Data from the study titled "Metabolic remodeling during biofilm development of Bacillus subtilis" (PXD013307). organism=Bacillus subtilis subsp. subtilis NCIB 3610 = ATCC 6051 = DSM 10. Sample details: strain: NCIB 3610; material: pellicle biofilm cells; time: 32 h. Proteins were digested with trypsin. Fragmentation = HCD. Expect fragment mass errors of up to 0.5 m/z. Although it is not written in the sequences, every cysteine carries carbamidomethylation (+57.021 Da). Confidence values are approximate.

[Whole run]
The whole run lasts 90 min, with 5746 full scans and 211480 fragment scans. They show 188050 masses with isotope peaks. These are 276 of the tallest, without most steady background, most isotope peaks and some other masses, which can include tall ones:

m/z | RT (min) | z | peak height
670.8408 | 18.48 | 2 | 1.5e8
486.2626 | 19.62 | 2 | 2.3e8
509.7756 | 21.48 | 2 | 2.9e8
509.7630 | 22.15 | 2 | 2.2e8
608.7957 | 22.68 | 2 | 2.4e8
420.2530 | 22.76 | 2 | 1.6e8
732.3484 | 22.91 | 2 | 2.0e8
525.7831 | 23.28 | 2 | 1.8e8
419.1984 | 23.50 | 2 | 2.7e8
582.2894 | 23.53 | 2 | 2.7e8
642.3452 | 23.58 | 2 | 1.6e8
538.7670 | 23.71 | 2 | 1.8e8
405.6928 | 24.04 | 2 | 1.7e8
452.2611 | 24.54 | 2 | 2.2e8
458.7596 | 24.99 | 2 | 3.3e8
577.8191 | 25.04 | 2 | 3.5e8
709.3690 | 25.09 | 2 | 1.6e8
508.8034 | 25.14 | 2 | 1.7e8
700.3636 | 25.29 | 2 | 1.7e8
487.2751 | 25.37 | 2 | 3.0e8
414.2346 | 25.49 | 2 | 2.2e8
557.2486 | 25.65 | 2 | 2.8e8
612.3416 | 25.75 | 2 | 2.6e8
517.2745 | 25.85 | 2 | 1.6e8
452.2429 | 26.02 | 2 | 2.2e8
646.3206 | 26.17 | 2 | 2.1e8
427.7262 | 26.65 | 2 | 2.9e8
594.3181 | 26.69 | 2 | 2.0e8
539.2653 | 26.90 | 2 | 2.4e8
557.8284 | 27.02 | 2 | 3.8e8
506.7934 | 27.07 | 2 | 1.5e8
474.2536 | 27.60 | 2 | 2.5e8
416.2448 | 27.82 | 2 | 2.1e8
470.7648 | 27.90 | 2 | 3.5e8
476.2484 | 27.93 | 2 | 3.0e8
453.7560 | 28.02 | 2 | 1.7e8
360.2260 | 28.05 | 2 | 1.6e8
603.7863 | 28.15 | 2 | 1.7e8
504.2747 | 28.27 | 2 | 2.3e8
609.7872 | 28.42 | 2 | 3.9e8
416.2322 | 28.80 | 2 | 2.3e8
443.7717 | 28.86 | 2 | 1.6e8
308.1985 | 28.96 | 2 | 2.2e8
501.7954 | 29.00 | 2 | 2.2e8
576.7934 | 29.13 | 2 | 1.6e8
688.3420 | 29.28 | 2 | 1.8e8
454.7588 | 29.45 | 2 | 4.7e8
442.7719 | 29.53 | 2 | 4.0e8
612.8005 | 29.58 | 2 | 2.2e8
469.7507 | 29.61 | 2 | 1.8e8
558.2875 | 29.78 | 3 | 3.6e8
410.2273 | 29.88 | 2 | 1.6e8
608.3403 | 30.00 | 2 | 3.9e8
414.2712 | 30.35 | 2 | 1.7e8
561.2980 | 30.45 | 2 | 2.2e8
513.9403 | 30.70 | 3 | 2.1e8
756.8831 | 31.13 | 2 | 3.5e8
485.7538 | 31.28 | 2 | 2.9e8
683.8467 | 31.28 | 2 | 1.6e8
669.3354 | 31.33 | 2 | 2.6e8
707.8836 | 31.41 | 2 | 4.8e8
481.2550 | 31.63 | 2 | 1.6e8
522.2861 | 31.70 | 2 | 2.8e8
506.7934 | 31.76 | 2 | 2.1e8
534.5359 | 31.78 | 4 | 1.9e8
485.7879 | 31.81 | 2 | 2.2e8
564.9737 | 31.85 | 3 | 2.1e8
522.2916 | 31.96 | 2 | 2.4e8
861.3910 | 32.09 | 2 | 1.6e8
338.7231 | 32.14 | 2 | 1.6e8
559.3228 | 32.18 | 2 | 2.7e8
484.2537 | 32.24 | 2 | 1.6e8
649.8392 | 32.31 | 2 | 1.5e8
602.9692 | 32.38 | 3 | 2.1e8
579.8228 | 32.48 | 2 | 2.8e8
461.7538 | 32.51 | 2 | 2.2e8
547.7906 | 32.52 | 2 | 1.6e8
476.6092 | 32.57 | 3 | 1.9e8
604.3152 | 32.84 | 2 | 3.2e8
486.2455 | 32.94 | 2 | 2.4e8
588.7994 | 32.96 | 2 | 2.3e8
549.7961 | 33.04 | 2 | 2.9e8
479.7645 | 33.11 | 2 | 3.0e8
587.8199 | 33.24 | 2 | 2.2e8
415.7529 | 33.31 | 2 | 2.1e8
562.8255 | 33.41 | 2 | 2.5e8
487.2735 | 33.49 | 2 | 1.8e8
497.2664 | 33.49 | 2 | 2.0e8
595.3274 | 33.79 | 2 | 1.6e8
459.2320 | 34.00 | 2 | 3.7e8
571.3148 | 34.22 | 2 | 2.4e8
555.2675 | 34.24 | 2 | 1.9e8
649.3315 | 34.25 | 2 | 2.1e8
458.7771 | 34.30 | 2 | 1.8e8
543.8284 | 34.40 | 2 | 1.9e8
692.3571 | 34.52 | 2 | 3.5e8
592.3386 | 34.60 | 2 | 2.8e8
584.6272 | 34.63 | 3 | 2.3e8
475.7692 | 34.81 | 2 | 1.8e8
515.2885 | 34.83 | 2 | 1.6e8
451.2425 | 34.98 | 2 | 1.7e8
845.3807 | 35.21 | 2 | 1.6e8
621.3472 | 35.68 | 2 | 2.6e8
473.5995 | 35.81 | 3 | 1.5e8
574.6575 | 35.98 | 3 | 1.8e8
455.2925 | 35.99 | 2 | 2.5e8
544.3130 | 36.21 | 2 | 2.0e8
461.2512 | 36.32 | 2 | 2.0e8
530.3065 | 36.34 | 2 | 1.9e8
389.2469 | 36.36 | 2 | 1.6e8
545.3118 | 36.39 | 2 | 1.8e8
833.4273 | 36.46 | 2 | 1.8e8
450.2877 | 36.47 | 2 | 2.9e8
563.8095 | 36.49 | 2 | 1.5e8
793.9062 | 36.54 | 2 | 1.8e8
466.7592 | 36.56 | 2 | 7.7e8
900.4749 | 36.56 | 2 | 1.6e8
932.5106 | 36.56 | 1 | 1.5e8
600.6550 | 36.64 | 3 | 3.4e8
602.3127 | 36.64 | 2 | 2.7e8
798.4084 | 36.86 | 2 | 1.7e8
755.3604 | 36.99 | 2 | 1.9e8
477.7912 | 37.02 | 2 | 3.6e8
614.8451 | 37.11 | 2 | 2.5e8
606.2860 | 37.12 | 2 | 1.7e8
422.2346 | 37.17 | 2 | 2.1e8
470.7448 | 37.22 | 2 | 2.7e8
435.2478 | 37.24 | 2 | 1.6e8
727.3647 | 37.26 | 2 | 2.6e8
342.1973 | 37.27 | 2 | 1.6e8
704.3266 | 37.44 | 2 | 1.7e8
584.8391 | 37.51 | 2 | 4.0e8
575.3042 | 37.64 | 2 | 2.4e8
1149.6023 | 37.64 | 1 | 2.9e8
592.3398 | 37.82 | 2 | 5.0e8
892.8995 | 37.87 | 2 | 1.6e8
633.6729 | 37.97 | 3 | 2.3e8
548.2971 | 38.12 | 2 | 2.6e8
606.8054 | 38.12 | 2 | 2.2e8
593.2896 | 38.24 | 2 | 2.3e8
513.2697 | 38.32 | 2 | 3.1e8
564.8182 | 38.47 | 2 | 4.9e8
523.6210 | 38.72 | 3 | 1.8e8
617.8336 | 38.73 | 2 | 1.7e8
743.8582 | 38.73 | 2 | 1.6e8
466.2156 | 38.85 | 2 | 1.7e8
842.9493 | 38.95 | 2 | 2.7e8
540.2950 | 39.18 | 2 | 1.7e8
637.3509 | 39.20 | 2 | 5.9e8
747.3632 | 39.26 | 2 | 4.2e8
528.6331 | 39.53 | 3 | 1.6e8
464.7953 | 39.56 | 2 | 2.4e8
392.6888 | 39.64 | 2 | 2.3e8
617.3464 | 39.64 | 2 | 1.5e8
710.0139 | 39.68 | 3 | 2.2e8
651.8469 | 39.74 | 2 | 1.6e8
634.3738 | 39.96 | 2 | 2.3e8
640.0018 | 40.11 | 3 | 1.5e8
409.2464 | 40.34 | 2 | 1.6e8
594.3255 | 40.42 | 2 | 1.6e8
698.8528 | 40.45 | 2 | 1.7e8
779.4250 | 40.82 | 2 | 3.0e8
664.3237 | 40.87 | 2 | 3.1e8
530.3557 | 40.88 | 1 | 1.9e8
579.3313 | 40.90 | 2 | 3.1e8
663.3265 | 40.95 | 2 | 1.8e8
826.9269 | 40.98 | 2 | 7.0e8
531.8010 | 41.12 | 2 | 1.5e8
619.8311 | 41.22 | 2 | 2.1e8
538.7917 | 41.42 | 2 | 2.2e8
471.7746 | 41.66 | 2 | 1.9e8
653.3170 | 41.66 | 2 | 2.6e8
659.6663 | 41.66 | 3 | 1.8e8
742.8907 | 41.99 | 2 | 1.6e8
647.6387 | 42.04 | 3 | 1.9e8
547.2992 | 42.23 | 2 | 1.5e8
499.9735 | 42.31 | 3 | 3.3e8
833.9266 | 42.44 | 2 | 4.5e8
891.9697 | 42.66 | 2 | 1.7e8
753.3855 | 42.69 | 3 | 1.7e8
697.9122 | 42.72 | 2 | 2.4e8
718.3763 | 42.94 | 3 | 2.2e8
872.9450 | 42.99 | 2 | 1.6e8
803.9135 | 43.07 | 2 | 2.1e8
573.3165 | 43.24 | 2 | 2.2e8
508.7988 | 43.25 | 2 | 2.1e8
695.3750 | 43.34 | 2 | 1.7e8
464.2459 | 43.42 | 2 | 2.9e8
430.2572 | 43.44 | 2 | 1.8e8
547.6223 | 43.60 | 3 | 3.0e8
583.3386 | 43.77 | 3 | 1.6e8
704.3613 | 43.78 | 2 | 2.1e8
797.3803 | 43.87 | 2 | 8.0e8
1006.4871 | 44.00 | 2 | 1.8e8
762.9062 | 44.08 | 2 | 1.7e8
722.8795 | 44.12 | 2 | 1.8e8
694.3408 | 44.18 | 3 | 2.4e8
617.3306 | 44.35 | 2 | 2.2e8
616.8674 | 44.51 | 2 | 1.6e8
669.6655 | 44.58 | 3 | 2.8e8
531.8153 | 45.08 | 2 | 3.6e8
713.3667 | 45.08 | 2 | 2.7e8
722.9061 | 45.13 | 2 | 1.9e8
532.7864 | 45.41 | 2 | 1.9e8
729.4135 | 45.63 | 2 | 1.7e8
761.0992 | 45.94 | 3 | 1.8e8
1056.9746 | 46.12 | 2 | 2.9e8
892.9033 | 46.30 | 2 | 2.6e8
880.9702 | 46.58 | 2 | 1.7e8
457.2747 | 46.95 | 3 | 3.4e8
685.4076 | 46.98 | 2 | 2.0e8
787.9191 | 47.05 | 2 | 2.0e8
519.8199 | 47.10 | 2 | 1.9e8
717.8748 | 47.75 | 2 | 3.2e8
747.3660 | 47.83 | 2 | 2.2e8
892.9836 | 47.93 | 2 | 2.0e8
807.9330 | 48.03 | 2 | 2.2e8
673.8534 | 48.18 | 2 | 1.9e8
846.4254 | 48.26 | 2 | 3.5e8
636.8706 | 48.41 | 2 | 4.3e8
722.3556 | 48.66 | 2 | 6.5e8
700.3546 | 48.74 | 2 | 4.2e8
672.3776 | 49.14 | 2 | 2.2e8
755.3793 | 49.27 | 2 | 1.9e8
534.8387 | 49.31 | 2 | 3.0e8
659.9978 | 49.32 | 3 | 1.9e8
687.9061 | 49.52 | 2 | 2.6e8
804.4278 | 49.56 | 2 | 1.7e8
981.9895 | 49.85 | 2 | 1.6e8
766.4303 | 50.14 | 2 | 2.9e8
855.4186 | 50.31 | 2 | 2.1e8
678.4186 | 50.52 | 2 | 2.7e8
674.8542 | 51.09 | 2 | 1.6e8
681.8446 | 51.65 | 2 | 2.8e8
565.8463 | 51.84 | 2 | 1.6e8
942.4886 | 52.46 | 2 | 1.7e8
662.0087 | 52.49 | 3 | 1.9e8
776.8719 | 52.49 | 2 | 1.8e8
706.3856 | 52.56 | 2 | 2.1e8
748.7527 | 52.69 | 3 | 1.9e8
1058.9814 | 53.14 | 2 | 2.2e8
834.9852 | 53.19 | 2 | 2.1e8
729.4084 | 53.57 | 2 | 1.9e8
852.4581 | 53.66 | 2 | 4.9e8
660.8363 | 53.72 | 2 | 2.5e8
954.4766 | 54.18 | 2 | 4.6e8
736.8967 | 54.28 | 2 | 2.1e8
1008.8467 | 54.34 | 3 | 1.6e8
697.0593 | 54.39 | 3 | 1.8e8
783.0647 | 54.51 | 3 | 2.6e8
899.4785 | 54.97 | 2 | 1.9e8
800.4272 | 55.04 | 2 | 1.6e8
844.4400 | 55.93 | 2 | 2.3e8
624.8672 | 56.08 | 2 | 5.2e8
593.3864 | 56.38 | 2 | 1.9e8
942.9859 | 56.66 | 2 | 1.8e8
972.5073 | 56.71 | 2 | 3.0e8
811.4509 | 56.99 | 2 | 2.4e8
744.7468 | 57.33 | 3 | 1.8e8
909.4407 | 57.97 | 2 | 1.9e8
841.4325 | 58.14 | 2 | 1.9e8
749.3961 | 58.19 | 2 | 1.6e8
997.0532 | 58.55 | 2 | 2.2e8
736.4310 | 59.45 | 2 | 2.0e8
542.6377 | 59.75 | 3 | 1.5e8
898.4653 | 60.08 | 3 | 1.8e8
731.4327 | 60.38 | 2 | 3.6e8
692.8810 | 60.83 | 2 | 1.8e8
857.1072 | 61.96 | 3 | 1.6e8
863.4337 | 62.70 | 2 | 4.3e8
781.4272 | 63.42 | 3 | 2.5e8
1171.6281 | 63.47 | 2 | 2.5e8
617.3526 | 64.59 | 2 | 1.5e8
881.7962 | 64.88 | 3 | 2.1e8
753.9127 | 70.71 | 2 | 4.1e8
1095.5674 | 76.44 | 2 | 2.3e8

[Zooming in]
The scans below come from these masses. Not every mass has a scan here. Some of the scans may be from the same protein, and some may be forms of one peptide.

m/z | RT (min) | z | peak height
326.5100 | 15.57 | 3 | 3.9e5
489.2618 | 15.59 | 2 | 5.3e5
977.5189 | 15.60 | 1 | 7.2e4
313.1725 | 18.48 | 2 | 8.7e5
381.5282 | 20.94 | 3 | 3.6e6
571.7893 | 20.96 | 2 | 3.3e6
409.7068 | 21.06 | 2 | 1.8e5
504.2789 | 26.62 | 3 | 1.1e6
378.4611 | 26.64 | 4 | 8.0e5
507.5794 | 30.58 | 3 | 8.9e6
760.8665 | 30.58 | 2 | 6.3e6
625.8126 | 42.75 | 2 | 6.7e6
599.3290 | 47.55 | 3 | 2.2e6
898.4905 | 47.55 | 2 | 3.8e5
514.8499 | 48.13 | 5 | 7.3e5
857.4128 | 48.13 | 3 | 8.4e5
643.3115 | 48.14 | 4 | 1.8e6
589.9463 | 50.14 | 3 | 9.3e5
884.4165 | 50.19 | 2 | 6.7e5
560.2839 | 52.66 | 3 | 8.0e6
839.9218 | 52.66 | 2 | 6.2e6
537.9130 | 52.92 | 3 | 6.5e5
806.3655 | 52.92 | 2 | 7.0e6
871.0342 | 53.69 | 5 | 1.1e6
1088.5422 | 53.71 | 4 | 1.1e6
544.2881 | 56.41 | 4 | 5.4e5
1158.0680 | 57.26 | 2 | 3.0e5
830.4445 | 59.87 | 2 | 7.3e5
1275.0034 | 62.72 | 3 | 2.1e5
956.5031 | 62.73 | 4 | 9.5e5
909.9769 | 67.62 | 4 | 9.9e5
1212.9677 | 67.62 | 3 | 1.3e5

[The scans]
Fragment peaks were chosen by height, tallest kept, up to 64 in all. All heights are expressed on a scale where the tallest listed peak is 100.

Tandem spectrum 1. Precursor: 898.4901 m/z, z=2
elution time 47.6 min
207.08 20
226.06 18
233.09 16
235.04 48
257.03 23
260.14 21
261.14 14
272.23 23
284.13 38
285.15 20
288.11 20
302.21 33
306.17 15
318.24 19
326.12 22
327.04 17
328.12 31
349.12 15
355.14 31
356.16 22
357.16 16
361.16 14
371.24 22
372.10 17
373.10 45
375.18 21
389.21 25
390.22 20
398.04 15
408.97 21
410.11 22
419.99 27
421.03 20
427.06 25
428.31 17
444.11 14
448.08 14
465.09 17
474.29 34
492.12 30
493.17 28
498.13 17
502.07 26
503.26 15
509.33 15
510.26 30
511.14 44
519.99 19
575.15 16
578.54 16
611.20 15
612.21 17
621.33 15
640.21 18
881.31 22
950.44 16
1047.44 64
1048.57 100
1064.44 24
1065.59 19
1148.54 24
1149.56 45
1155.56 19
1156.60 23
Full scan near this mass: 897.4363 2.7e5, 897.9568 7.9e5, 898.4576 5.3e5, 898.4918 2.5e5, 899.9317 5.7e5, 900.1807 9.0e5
Possible peptides:
1. YAANVETPLLILHGER [0.99]
Protein: Uncharacterized peptidase YuxL (yuxL, P39839)
What each peak is: y(9) at 1047.44, b(2) at 235.04, b(4) at 419.99, b(5)-NH3 at 502.07, y(10) at 1148.54, a(2) at 207.08, b(3)-H2O at 288.11, y(4) at 498.13, y(8) at 950.44, b(3) at 306.17, y(5) at 611.20, y(3) at 361.16

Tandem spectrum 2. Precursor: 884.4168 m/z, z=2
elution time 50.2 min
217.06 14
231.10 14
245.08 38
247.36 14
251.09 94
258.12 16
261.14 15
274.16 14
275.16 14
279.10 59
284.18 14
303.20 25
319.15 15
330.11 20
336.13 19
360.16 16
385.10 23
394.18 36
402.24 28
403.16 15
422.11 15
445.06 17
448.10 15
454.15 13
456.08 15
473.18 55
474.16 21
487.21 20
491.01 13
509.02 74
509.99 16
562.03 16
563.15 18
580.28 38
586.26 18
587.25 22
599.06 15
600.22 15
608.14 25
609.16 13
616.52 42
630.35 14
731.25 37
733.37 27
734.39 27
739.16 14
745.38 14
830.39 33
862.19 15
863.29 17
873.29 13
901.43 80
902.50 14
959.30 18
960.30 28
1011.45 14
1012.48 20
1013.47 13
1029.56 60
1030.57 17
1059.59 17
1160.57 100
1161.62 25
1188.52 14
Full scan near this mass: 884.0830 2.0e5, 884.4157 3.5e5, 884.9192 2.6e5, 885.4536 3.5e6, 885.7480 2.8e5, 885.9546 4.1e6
Possible peptides:
1. DYDDVMQAVDEAIKR [0.99]
Protein: Uncharacterized peptidase YuxL (yuxL, P39839)
What each peak is: y(10) at 1160.57, a(2) at 251.09, y(8) at 901.43, b(4) at 509.02, y(9) at 1029.56, b(2) at 279.10, y(5) at 616.52, y(6) at 731.25, b(3) at 394.18, y(7) at 830.39, y(2) at 303.20, y(10) M+1 at 1161.62, b(5) at 608.14, y(4) at 487.21, y(9)-NH3 at 1012.48, y(9) M+1 at 1030.57, b(4) M+1 at 509.99, b(2)-H2O at 261.14, y(8) M+1 at 902.50, b(6) at 739.16, y(11)++ at 630.35, y(13)++ at 745.38, b(4)-H2O at 491.01, b(5) M+1 at 609.16, y(9)-NH3 M+1 at 1013.47

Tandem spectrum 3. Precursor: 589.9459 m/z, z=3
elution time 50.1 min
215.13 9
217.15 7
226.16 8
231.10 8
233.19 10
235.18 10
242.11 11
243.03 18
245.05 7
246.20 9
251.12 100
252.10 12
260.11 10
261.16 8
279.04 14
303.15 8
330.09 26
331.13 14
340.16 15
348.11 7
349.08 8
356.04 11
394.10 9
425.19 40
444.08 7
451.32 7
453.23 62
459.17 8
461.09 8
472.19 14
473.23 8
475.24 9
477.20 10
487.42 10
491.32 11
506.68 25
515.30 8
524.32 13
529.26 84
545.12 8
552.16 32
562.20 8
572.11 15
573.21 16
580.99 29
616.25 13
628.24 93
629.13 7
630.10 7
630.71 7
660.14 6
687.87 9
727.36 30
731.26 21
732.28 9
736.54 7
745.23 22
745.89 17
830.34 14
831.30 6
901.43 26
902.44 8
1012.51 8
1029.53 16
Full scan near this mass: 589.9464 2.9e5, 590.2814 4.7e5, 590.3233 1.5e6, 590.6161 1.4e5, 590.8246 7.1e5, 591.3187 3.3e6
The same neutral mass as scan 2, in a different charge state and at about the same time. Recurring here: scan 2's y(2), y(5), y(6), y(7), y(8), y(9), y(11)++ and y(13)++.
Possible peptides:
1. DYDDVMQAVDEAIKR [0.99]
Protein: Uncharacterized peptidase YuxL (yuxL, P39839)
What each peak is: a(2) at 251.12, b(7)-H2O++ at 425.19, y(10)++ at 580.99, y(8) at 901.43, y(13)++ at 745.23, y(6) at 731.26, y(9) at 1029.53, b(2) at 279.04, y(7) at 830.34, y(5) at 616.25, y(12)++ at 687.87, y(6) M+1 at 732.28, b(3) at 394.10, y(8) M+1 at 902.44, y(2) at 303.15, y(9)-NH3 at 1012.51, y(9)++ at 515.30, y(11)++ at 630.10, y(8)++ at 451.32, y(7) M+1 at 831.30

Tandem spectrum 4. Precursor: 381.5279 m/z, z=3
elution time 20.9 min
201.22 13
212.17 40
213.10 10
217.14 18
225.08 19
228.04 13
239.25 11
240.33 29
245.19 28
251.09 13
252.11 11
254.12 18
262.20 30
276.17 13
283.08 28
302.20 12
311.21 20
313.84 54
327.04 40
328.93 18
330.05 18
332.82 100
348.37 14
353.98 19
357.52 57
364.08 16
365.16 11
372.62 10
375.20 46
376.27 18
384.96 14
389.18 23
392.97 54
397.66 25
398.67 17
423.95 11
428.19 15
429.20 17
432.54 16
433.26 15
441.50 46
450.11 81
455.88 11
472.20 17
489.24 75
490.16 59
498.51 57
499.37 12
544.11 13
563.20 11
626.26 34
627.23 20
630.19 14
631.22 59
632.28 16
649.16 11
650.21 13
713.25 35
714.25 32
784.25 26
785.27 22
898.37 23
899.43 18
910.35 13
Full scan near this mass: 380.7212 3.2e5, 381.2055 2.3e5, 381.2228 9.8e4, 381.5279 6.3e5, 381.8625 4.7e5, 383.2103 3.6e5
Possible peptides:
1. FPNASHNLSR [0.99]
Protein: Uncharacterized peptidase YuxL (yuxL, P39839)
What each peak is: y(9)+++ at 332.82, y(8)++ at 450.11, y(4) at 489.24, y(9)++ at 498.51, y(6)++ at 357.52, y(7)++ at 392.97, y(5)++ at 313.84, y(3) at 375.20, b(8)++ at 441.50, y(6) at 713.25, y(5) at 626.26, y(2) or y(7)+++ at 262.20, y(8) at 898.37, a(2) at 217.14, y(4)-NH3 at 472.20

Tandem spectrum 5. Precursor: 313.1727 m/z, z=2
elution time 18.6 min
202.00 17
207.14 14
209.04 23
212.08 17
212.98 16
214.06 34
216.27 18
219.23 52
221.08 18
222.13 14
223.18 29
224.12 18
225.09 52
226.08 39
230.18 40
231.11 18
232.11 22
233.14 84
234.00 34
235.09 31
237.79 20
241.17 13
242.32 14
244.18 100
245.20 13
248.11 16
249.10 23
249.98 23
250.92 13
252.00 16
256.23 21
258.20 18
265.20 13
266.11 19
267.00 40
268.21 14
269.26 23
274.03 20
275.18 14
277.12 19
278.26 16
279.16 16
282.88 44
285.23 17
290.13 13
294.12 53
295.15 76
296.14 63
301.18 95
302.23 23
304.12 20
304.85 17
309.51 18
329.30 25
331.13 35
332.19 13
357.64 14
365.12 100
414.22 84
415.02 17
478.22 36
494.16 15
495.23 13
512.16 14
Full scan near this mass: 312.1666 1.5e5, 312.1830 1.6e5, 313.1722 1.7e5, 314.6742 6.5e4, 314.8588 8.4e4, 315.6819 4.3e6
Possible peptides: no reliable match

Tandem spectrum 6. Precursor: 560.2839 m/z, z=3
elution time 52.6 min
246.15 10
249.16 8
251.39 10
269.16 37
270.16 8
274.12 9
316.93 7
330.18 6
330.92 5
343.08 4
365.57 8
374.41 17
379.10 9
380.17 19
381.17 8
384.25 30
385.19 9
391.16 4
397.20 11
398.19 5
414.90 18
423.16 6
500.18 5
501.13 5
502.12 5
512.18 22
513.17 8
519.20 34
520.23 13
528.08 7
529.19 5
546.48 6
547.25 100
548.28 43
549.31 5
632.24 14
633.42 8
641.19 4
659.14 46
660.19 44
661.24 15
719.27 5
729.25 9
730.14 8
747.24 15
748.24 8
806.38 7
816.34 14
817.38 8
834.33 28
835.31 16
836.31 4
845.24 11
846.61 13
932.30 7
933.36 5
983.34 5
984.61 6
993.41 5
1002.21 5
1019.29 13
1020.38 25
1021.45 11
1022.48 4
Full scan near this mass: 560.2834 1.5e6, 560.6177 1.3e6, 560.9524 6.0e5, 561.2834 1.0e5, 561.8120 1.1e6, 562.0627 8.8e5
Possible peptides:
1. RLNYISSWFDQHL [0.99]
Protein: Uncharacterized peptidase YuxL (yuxL, P39839)
What each peak is: b(4) at 547.25, y(5) at 659.14, b(4) M+1 at 548.28, y(2) at 269.16, a(4) at 519.20, b(3) at 384.25, b(7) at 834.33, b(8) at 1020.38, y(4) at 512.18, y(3)-NH3 at 380.17, b(6)++ at 374.41, b(7) M+1 at 835.31, b(6) at 747.24, a(5) at 632.24, b(7)-H2O at 816.34, y(8) at 1019.29, y(6) at 845.24, y(3) at 397.20, b(8) M+1 at 1021.45, y(3)-H2O at 379.10, b(3) M+1 at 385.19, b(6)-H2O at 729.25, b(4)++ at 274.12, b(6) M+1 at 748.24, y(4) M+1 at 513.17, b(7)-H2O M+1 at 817.38, y(7) at 932.30, y(5)++ at 330.18, y(6)++ at 423.16, y(7) M+1 at 933.36, y(5)-H2O at 641.19

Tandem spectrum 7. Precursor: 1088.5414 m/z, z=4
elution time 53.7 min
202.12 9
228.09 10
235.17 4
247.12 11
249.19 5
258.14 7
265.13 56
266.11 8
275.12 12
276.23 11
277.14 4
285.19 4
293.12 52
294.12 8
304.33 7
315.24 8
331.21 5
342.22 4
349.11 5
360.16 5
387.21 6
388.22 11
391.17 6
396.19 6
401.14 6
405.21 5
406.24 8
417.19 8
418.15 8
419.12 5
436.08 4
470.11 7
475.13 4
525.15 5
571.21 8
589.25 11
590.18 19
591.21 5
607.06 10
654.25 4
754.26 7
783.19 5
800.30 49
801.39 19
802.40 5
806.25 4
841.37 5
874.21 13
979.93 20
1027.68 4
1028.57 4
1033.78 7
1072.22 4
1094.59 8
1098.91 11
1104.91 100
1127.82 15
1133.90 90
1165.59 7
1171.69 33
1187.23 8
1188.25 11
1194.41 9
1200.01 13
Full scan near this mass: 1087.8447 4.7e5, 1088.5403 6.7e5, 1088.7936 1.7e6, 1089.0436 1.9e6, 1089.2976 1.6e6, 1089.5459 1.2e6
Possible peptides:
1. EYINSFSLSPDEQHFIASVTKPDRPSELYSIPLGQEEK [0.90]
Protein: Uncharacterized peptidase YuxL (yuxL, P39839)
What each peak is: b(20)++ at 1133.90, a(2) at 265.13, b(2) at 293.12, y(7) at 800.30, y(17)++ at 979.93, y(7) M+1 at 801.39, y(5) at 590.18, y(32)+++ at 1200.01, b(2)-H2O at 275.12, b(5)-H2O at 589.25, b(3)-H2O or y(3)-NH3 at 388.22, b(5) at 607.06, b(3) at 406.24, y(21)++ at 1187.23, b(6) at 754.26, y(3) at 405.21, y(5) M+1 at 591.21, b(7) at 841.37

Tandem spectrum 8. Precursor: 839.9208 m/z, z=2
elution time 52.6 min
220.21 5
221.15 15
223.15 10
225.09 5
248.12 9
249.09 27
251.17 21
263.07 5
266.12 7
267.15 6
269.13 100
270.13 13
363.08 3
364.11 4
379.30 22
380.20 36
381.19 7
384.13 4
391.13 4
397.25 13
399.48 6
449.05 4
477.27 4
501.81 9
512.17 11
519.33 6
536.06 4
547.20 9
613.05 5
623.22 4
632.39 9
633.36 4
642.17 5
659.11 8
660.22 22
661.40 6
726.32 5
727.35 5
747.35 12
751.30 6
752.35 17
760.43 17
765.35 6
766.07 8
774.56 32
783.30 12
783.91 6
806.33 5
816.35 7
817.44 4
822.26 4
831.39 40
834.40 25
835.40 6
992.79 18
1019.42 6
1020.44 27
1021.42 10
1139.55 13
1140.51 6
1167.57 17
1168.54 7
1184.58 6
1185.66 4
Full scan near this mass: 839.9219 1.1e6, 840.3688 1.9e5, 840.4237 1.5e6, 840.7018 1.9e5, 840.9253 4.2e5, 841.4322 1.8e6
Same neutral mass as scan 6, in a different charge state and at about the same time. Shared peaks include scan 6's b(6), b(7), b(8), y(2), y(3), y(4), y(5) and y(8).
Possible peptides:
1. RLNYISSWFDQHL [0.99]
Protein: Uncharacterized peptidase YuxL (yuxL, P39839)
What each peak is: y(2) at 269.13, y(3)-NH3 at 380.20, b(12)++ at 774.56, b(8) at 1020.44, b(7) at 834.40, b(5) at 660.22, y(2)-H2O at 251.17, b(9) at 1167.57, a(9) at 1139.55, y(3) at 397.25, b(2) at 270.13, b(6) at 747.35, y(4) at 512.17, b(8) M+1 at 1021.42, b(4) at 547.20, a(5) at 632.39, y(5) at 659.11, y(3)-NH3 M+1 at 381.19, b(7)-H2O at 816.35, b(9) M+1 at 1168.54, b(7) M+1 at 835.40, a(4) at 519.33, y(8) at 1019.42, b(5) M+1 at 661.40, b(3) at 384.13

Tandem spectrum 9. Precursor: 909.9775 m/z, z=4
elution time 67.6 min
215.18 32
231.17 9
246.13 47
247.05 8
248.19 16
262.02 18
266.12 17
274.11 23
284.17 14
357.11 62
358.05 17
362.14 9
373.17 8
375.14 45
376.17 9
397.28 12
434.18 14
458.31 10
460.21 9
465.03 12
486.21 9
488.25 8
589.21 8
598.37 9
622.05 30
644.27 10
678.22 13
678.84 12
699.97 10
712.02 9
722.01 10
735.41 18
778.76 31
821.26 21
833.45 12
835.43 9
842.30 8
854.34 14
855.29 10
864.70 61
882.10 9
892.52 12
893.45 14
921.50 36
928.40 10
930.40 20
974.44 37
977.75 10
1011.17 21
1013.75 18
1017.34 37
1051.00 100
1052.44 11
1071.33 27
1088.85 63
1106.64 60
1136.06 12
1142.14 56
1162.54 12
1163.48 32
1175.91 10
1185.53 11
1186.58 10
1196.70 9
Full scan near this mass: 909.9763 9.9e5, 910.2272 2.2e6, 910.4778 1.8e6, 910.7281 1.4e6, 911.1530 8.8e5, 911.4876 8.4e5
Possible peptides:
1. LTCLTEMLDVHLADALIGDSLIGGAEQRPIWTK [0.99]
Protein: Uncharacterized peptidase YuxL (yuxL, P39839)
What each peak is: y(29)+++ at 1051.00, b(3)-H2O at 357.11, y(16)++ at 864.70, b(3) at 375.14, y(28)+++ at 1017.34, b(2) at 215.18, y(14)++ at 778.76, y(11)++ at 622.05, y(26)+++ at 930.40, b(3)-H2O M+1 at 358.05, y(2) at 248.19, y(24)+++ at 854.34, y(3) at 434.18, y(7)++ at 465.03, y(22)++ at 1162.54, y(10) at 1185.53, y(18)++ at 977.75, y(10) M+1 at 1186.58, y(7) at 928.40, y(5) at 644.27, y(2)-NH3 at 231.17, b(3) M+1 at 376.17, b(5) at 589.21, b(4) at 488.25

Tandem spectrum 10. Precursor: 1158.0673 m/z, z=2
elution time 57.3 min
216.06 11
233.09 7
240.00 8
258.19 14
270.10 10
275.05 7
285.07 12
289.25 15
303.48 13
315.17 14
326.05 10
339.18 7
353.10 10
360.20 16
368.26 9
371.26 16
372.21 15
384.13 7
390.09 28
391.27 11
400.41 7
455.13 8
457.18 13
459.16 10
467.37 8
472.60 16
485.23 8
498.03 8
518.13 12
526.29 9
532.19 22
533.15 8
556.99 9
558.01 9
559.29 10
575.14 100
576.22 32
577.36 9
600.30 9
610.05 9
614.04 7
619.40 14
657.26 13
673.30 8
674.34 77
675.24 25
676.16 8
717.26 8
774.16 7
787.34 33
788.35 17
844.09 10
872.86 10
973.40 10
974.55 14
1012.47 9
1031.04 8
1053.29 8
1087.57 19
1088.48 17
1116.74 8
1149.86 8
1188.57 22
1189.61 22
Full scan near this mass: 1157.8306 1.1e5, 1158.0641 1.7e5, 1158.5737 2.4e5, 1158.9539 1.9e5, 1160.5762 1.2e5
Possible peptides:
1. LGVTGGSYGGFMTNWIVGQTNR [0.99]
Protein: Uncharacterized peptidase YuxL (yuxL, P39839)
What each peak is: y(5) at 575.14, y(6) at 674.34, y(7) at 787.34, y(5) M+1 at 576.22, y(3) at 390.09, y(6) M+1 at 675.24, y(10) at 1188.57, y(9) at 1087.57, y(7) M+1 at 788.35, b(4) at 371.26, y(2) at 289.25, a(6) at 457.18, y(6)-NH3 at 657.26, y(4) at 518.13, b(4)-H2O at 353.10, y(8) at 973.40, b(3) at 270.10, b(8)-H2O at 717.26, b(6) at 485.23, b(6)-H2O at 467.37, a(5) at 400.41, b(9)-H2O at 774.16

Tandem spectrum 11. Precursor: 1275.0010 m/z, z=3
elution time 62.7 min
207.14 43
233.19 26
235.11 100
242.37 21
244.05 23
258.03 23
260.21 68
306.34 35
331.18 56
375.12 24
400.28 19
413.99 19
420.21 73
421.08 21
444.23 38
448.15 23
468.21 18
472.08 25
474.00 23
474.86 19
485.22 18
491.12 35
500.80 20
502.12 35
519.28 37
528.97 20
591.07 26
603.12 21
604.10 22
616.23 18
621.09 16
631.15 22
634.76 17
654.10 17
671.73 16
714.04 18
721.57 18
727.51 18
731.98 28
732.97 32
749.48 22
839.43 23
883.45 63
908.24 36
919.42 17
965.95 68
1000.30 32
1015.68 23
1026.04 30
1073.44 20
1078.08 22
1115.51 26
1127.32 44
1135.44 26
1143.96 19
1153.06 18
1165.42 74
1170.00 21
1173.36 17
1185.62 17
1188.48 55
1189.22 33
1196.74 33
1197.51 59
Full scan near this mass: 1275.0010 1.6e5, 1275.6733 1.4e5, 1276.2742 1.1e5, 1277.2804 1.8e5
Possible peptides:
1. YAANVETPLLILHGERDDRCPIEQAEQLFIALK [0.90]
Protein: Uncharacterized peptidase YuxL (yuxL, P39839)
What each peak is: b(2) at 235.11, b(4) at 420.21, y(16)++ at 965.95, y(2) at 260.21, y(3) at 331.18, b(29)+++ at 1127.32, a(2) at 207.14, y(4) at 444.23, b(5) at 519.28, y(29)+++ at 1135.44, b(7) at 749.48, b(4) M+1 at 421.08, y(30)+++ at 1173.36, b(11) at 1185.62

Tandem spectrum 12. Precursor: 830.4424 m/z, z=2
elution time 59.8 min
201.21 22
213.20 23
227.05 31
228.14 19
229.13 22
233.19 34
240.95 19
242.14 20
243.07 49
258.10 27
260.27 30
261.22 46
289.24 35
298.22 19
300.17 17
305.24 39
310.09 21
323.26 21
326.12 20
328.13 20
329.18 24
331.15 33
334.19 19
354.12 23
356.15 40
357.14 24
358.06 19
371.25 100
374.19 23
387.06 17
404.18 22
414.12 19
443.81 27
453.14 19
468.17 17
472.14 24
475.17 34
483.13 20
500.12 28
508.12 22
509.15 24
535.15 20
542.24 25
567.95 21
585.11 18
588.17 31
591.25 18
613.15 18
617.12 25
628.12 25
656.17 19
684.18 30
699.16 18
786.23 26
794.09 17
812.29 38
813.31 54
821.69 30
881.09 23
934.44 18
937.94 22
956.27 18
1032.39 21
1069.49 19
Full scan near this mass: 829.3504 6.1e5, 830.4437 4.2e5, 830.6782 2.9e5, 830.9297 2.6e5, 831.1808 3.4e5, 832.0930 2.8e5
Possible peptides:
1. CPIEQAEQLFIALK [0.99]
Protein: Uncharacterized peptidase YuxL (yuxL, P39839)
What each peak is: b(3) at 371.25, y(3) at 331.15, y(2) at 260.27, precursor-H2O++ at 821.69, b(4) at 500.12, b(2) at 258.10, b(5) at 628.12, a(4) at 472.14, y(9) at 1032.39, y(2)-H2O at 242.14, b(9) at 1069.49, y(5) at 591.25, b(6) at 699.16, b(8) at 956.27

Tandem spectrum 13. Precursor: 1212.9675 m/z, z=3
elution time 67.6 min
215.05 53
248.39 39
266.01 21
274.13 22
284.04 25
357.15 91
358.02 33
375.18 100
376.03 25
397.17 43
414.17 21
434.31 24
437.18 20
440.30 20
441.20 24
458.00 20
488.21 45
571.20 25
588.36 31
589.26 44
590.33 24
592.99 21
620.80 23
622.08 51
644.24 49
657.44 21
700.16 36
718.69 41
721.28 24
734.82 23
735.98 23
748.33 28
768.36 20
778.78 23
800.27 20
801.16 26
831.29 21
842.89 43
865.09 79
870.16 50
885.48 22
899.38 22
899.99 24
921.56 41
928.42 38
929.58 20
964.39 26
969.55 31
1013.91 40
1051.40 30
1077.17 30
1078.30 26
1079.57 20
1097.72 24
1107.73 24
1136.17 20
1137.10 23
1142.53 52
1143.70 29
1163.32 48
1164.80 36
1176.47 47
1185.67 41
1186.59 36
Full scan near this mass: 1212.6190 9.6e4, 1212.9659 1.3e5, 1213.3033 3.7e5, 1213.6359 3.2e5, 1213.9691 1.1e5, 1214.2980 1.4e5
Same neutral mass as scan 9, at another charge and at about the same time. The peaks in common include scan 9's b(4), b(5), y(2), y(3), y(5), y(7), y(10) and y(11)++.
Possible peptides:
1. LTCLTEMLDVHLADALIGDSLIGGAEQRPIWTK [0.99]
Protein: Uncharacterized peptidase YuxL (yuxL, P39839)
What each peak is: b(3) at 375.18, b(3)-H2O at 357.15, b(2) at 215.05, y(11)++ at 622.08, y(5) at 644.24, b(10) at 1176.47, b(4) at 488.21, b(5) at 589.26, y(10) at 1185.67, y(2) at 248.39, y(7) at 928.42, y(10) M+1 at 1186.59, b(5)-H2O at 571.20, b(3) M+1 at 376.03, y(3) at 434.31, y(13)++ at 734.82, y(4)++ at 274.13, b(16)++ at 899.38, b(11)++ at 657.44, b(7)-H2O at 831.29, y(6) at 800.27, y(7) M+1 at 929.58

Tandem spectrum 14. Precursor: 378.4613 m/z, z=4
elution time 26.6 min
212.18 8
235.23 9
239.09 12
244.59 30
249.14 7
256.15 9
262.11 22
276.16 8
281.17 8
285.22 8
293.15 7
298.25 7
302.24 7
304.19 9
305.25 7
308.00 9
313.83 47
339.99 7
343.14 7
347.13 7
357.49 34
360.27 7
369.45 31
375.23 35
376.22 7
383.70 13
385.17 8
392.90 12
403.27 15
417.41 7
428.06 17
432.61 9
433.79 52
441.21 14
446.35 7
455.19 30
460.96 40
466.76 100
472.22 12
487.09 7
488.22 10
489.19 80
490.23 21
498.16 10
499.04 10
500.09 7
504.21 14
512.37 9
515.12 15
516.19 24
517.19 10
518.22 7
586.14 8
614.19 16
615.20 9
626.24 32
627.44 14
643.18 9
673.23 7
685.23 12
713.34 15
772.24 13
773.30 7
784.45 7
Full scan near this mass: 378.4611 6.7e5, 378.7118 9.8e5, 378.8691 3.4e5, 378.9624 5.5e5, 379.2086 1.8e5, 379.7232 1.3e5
Relative to scan 4, the neutral mass is about 368.25 Da heavier. The peaks in common include that scan's y(3), y(4), y(5), y(5)++, y(6), y(6)++ and y(7)++.
Possible peptides:
1. LVRFPNASHNLSR [0.99]
Protein: Uncharacterized peptidase YuxL (yuxL, P39839)
What each peak is: y(12)+++ at 466.76, y(4) at 489.19, y(11)+++ at 433.79, y(5)++ at 313.83, y(3) at 375.23, y(6)++ at 357.49, y(5) at 626.24, y(2) at 262.11, y(4) M+1 at 490.23, y(6) at 713.34, y(5) M+1 at 627.44, y(4)-NH3 at 472.22, y(7)++ at 392.90, y(7) at 784.45, y(3) M+1 at 376.22

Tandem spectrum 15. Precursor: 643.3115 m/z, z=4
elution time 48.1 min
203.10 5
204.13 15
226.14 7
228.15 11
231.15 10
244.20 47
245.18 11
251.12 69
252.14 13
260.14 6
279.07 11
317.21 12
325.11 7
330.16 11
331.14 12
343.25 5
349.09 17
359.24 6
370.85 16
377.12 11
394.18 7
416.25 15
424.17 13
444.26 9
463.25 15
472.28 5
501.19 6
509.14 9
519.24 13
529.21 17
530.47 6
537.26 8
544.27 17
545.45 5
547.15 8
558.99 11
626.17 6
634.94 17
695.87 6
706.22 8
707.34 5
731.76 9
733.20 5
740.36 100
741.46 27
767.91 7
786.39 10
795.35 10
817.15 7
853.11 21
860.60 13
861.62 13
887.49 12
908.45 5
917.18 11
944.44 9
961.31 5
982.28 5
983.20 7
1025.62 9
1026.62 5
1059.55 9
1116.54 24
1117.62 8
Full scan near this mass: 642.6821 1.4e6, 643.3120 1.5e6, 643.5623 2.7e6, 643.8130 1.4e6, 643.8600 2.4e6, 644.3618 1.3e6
Compared with scan 2, the neutral mass is about 802.40 Da heavier. The peaks in common include that scan's b(2), b(3) and b(4).
Possible peptides:
1. DYDDVMQAVDEAIKRDPHIDPK [0.90]
Protein: Uncharacterized peptidase YuxL (yuxL, P39839)
What each peak is: a(2) at 251.12, y(2) at 244.20, b(2) at 279.07, b(4) at 509.14, y(6) at 706.22, y(2)-H2O at 226.14, y(14)++ at 817.15, b(3) at 394.18, y(3) at 359.24, y(17)++ at 982.28, y(4) at 472.28, y(6) M+1 at 707.34

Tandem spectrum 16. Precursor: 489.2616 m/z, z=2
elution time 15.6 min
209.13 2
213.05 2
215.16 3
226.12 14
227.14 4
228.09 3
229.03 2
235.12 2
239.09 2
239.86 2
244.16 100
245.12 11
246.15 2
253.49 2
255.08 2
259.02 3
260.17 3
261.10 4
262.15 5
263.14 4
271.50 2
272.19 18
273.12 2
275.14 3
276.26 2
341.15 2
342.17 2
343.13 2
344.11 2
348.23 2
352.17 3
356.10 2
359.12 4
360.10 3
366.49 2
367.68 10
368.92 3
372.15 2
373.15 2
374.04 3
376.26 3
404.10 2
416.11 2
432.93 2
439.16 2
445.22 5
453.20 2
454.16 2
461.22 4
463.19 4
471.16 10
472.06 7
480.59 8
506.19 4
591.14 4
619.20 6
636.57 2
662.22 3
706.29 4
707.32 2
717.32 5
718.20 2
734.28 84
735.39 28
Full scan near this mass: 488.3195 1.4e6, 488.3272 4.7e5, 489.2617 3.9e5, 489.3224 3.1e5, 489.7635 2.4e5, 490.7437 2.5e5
Possible peptides:
1. RDPHIDPK [0.99]
Protein: Uncharacterized peptidase YuxL (yuxL, P39839)
What each peak is: y(2) or a(2) at 244.16, b(6) at 734.28, b(6) M+1 at 735.39, b(2) at 272.19, y(2)-H2O at 226.12, b(6)++ at 367.68, b(5) at 619.20, b(6)-NH3 at 717.32, y(3) at 359.12, b(4) at 506.19, b(3)-NH3 at 352.17, y(4)-H2O at 454.16, y(3)-NH3 at 342.17, b(2)-NH3 at 255.08, b(6)-NH3 M+1 at 718.20

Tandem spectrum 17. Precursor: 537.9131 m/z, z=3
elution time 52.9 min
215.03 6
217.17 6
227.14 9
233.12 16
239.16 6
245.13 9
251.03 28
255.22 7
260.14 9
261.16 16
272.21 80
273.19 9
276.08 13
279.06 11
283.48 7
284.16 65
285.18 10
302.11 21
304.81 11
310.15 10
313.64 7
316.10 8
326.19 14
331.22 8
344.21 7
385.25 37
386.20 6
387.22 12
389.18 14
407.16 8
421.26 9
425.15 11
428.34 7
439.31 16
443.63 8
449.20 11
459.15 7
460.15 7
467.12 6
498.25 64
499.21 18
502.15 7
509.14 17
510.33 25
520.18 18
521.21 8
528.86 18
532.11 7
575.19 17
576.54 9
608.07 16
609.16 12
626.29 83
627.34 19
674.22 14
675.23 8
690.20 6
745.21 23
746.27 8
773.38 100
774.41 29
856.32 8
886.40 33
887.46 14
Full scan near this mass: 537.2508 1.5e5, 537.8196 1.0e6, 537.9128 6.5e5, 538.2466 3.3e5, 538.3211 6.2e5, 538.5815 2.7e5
Relative to scan 3, this peptide measures about 156.10 Da lighter. Recurring here: scan 3's b(2). Moved by the same mass: scan 3's y(6) to 575.19 (y(5) here), y(7) to 674.22 (y(6) here), y(8) to 745.21 (y(7) here).
Possible peptides:
1. DYDDVMQAVDEAIK [0.90]
Protein: Uncharacterized peptidase YuxL (yuxL, P39839)
What each peak is: a(2) at 251.03, y(7) at 745.21, b(4) at 509.14, y(5) at 575.19, b(5) at 608.07, y(6) at 674.22, b(7)-H2O++ at 425.15, b(2) at 279.06, b(10)++ at 576.54, y(2) at 260.14, y(3) at 331.22, y(7) M+1 at 746.27, y(8)-NH3 at 856.32

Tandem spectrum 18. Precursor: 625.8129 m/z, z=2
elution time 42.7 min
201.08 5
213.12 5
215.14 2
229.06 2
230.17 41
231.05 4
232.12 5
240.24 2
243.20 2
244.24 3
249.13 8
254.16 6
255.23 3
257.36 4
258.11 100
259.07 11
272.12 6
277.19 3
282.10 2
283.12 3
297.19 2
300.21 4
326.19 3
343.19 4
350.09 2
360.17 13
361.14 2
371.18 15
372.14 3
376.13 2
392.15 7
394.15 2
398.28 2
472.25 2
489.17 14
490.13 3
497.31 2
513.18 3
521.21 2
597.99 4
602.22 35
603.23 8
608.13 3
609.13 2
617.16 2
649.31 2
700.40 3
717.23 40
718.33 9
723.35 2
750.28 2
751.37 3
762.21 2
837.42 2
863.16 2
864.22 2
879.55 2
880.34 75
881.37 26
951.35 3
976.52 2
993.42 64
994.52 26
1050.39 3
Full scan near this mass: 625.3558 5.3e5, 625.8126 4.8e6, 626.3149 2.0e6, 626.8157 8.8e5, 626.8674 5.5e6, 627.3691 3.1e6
Possible peptides:
1. AWLYDIEQGR [0.99]
Protein: Uncharacterized peptidase YuxL (yuxL, P39839)
What each peak is: b(2) at 258.11, y(7) at 880.34, y(8) at 993.42, a(2) at 230.17, y(6) at 717.23, y(5) at 602.22, y(8) M+1 at 994.52, y(7) M+1 at 881.37, b(3) at 371.18, y(4) at 489.17, y(3) at 360.17, y(6) M+1 at 718.33, y(5) M+1 at 603.23, y(2) at 232.12, b(3) M+1 at 372.14, y(4) M+1 at 490.13, y(4)-NH3 at 472.25, b(6) at 762.21, b(5) at 649.31, y(2)-NH3 at 215.14, y(3) M+1 at 361.14

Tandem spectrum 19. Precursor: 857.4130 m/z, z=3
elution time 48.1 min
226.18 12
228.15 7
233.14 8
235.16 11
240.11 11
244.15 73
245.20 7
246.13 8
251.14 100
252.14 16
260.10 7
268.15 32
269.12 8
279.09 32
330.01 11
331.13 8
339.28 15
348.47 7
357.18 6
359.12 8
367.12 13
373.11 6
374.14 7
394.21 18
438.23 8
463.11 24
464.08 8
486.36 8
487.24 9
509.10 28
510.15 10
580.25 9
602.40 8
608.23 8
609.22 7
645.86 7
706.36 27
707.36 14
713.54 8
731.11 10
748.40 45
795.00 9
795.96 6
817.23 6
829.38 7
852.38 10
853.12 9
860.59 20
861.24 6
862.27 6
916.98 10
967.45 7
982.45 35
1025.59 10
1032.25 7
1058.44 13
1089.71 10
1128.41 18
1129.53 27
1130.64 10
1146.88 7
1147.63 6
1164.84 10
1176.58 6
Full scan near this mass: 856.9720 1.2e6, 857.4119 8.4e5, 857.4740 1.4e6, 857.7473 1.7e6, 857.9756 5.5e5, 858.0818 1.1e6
The same neutral mass as scan 15, in a different charge state and at about the same time. The peaks in common include that scan's b(2), b(3), b(4), y(2), y(3), y(6) and y(17)++.
Possible peptides:
1. DYDDVMQAVDEAIKRDPHIDPK [0.99]
Protein: Uncharacterized peptidase YuxL (yuxL, P39839)
What each peak is: a(2) at 251.14, y(2) at 244.15, y(17)++ at 982.45, b(2) at 279.09, b(4) at 509.10, y(6) at 706.36, b(3) at 394.21, y(6) M+1 at 707.36, y(2)-H2O at 226.18, y(16)++ at 916.98, y(15)++ at 852.38, b(4) M+1 at 510.15, a(5) at 580.25, b(5) at 608.23, y(3) at 359.12, y(11)++ at 645.86

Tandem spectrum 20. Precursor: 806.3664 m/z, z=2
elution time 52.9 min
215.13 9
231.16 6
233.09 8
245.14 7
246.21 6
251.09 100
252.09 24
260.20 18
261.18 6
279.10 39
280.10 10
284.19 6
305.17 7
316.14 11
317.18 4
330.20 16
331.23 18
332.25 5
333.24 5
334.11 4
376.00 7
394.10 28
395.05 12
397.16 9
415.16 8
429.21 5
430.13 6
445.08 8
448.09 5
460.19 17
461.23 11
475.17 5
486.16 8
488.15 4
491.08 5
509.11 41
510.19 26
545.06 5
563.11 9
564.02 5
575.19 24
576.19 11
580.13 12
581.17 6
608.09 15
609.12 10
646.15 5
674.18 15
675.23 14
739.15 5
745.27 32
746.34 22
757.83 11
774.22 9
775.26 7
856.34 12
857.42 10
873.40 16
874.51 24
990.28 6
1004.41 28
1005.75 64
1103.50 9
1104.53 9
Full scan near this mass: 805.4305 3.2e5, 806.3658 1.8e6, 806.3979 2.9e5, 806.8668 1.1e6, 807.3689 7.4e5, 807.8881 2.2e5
Same neutral mass as scan 17, at another charge and at about the same time. The peaks in common include scan 17's b(2), b(4), b(5), y(2), y(3), y(5), y(6) and y(7).
Possible peptides:
1. DYDDVMQAVDEAIK [0.99]
Protein: Uncharacterized peptidase YuxL (yuxL, P39839)
What each peak is: a(2) at 251.09, b(4) at 509.11, b(2) at 279.10, y(7) at 745.27, y(9) at 1004.41, b(3) at 394.10, y(5) at 575.19, y(3) at 331.23, y(2) at 260.20, y(4) at 460.19, y(8) at 873.40, y(6) at 674.18, b(5) at 608.09, a(5) at 580.13, y(8)-NH3 at 856.34, y(5) M+1 at 576.19, y(10) at 1103.50, b(3)-H2O at 376.00, b(4)-H2O at 491.08, b(6) at 739.15

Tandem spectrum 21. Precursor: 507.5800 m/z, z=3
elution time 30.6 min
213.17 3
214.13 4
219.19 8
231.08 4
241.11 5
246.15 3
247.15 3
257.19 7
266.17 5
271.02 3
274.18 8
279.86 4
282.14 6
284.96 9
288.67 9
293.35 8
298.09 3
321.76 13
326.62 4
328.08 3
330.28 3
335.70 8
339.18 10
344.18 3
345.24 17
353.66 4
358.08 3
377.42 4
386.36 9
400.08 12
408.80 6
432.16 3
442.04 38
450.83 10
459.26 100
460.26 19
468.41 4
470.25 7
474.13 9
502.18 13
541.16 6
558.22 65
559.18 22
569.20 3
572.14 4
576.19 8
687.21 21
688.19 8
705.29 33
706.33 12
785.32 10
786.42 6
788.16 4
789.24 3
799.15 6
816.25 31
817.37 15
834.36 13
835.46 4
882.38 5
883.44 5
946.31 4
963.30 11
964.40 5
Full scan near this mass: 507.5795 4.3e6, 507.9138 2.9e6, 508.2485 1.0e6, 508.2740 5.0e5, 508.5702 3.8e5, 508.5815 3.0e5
Possible peptides:
1. GSHGYGQEFVNAVR [0.99]
Protein: Uncharacterized peptidase YuxL (yuxL, P39839)
What each peak is: y(4) at 459.26, y(5) at 558.22, y(6) at 705.29, b(8) at 816.25, b(7) at 687.21, y(4) M+1 at 460.26, y(3) at 345.24, b(8) M+1 at 817.37, y(7) at 834.36, b(5) at 502.18, b(8)-NH3++ or b(8)-H2O++ at 400.08, y(6) M+1 at 706.33, b(9) at 963.30, b(4) at 339.18, a(5) at 474.13, b(7) M+1 at 688.19, y(2) at 274.18, b(3) at 282.14, b(9) M+1 at 964.40, y(7) M+1 at 835.46, b(9)-NH3 at 946.31

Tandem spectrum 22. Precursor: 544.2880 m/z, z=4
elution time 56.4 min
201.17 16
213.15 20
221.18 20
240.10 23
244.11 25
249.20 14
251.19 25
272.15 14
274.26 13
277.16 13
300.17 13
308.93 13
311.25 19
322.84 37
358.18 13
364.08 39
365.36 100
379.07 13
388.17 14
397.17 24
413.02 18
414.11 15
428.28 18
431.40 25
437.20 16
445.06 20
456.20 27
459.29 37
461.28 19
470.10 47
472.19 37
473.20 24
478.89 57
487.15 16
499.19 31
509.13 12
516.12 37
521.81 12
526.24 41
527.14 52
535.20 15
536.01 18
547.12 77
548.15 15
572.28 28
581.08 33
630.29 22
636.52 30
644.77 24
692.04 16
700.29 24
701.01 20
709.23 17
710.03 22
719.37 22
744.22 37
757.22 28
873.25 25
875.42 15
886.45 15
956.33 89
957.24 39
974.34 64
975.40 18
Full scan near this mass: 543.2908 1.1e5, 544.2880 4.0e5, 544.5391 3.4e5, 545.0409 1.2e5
Possible peptides:
1. DDRCPIEQAEQLFIALKK [0.99]
Protein: Uncharacterized peptidase YuxL (yuxL, P39839)
What each peak is: b(4) at 547.12, y(9)+++ at 364.08, b(5)++ at 322.84, y(4) at 459.29, y(10)++ at 581.08, y(5) at 572.28, b(6) at 757.22, y(11)++ at 644.77, y(6) at 719.37, y(12)++ at 709.23, b(4) M+1 at 548.15, y(3) at 388.17, b(4)++ at 274.26, b(6)++ at 379.07

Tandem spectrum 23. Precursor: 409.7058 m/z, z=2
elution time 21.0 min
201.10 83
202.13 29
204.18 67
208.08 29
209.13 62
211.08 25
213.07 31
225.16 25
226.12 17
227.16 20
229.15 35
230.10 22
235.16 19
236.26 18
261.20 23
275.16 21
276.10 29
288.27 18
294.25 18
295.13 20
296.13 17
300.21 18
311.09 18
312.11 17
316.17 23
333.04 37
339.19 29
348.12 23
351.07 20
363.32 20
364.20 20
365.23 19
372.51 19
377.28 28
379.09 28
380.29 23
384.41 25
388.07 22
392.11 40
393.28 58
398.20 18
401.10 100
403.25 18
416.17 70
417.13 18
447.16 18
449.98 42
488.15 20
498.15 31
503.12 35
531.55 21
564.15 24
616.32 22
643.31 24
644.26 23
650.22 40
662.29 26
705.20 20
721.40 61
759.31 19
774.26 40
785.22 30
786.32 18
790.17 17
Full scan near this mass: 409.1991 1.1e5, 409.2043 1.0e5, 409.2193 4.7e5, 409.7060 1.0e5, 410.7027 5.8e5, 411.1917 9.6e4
Possible peptides:
1. PAFSPDGK [0.99]
Protein: Uncharacterized peptidase YuxL (yuxL, P39839)
What each peak is: precursor-H2O++ at 401.10, y(4) at 416.17, y(2) at 204.18, y(7) at 721.40, y(6) at 650.22, y(5) at 503.12, b(3) at 316.17, b(4) at 403.25, y(4) M+1 at 417.13, a(3) at 288.27

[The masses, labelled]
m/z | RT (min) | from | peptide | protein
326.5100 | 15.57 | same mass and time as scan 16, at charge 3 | RDPHIDPK | yuxL
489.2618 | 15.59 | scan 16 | RDPHIDPK | yuxL
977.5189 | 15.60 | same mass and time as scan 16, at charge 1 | RDPHIDPK | yuxL
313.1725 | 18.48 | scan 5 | unlabelled | -
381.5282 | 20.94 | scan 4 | FPNASHNLSR | yuxL
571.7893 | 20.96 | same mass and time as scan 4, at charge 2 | FPNASHNLSR | yuxL
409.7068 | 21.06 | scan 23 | PAFSPDGK | yuxL
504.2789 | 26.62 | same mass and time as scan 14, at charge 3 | LVRFPNASHNLSR | yuxL
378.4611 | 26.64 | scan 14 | LVRFPNASHNLSR | yuxL
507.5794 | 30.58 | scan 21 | GSHGYGQEFVNAVR | yuxL
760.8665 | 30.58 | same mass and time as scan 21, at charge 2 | GSHGYGQEFVNAVR | yuxL
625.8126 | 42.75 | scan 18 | AWLYDIEQGR | yuxL
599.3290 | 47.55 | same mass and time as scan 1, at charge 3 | YAANVETPLLILHGER | yuxL
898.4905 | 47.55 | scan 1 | YAANVETPLLILHGER | yuxL
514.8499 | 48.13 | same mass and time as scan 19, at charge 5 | DYDDVMQAVDEAIKRDPHIDPK | yuxL
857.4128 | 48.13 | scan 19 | DYDDVMQAVDEAIKRDPHIDPK | yuxL
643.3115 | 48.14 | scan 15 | DYDDVMQAVDEAIKRDPHIDPK | yuxL
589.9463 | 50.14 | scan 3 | DYDDVMQAVDEAIKR | yuxL
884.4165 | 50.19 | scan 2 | DYDDVMQAVDEAIKR | yuxL
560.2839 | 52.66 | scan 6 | RLNYISSWFDQHL | yuxL
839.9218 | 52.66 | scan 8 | RLNYISSWFDQHL | yuxL
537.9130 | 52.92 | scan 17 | DYDDVMQAVDEAIK | yuxL
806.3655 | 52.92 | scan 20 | DYDDVMQAVDEAIK | yuxL
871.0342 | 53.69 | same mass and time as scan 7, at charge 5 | EYINSFSLSPDEQHFIASVTKPDRPSELYSIPLGQEEK | yuxL
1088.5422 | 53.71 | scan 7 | EYINSFSLSPDEQHFIASVTKPDRPSELYSIPLGQEEK | yuxL
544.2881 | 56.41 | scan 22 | DDRCPIEQAEQLFIALKK | yuxL
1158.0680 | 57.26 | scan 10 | LGVTGGSYGGFMTNWIVGQTNR | yuxL
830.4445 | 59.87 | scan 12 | CPIEQAEQLFIALK | yuxL
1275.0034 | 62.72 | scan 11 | YAANVETPLLILHGERDDRCPIEQAEQLFIALK | yuxL
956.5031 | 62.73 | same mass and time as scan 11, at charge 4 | YAANVETPLLILHGERDDRCPIEQAEQLFIALK | yuxL
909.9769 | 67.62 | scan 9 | LTCLTEMLDVHLADALIGDSLIGGAEQRPIWTK | yuxL
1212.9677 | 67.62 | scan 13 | LTCLTEMLDVHLADALIGDSLIGGAEQRPIWTK | yuxL

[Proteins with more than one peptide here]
- Scans 1, 2, 3, 4, 6, 7, 8, 9, 10, 11, 12, 13, 14, 15, 16, 17, 18, 19, 20, 21, 22 and 23: 17 peptides of Uncharacterized peptidase YuxL (yuxL, P39839). These scans cover residues 194-201, 270-312, 346-383, 469-482, 489-510, 512-533, 583-616, 623-635 and 645-657 of its 657 residues.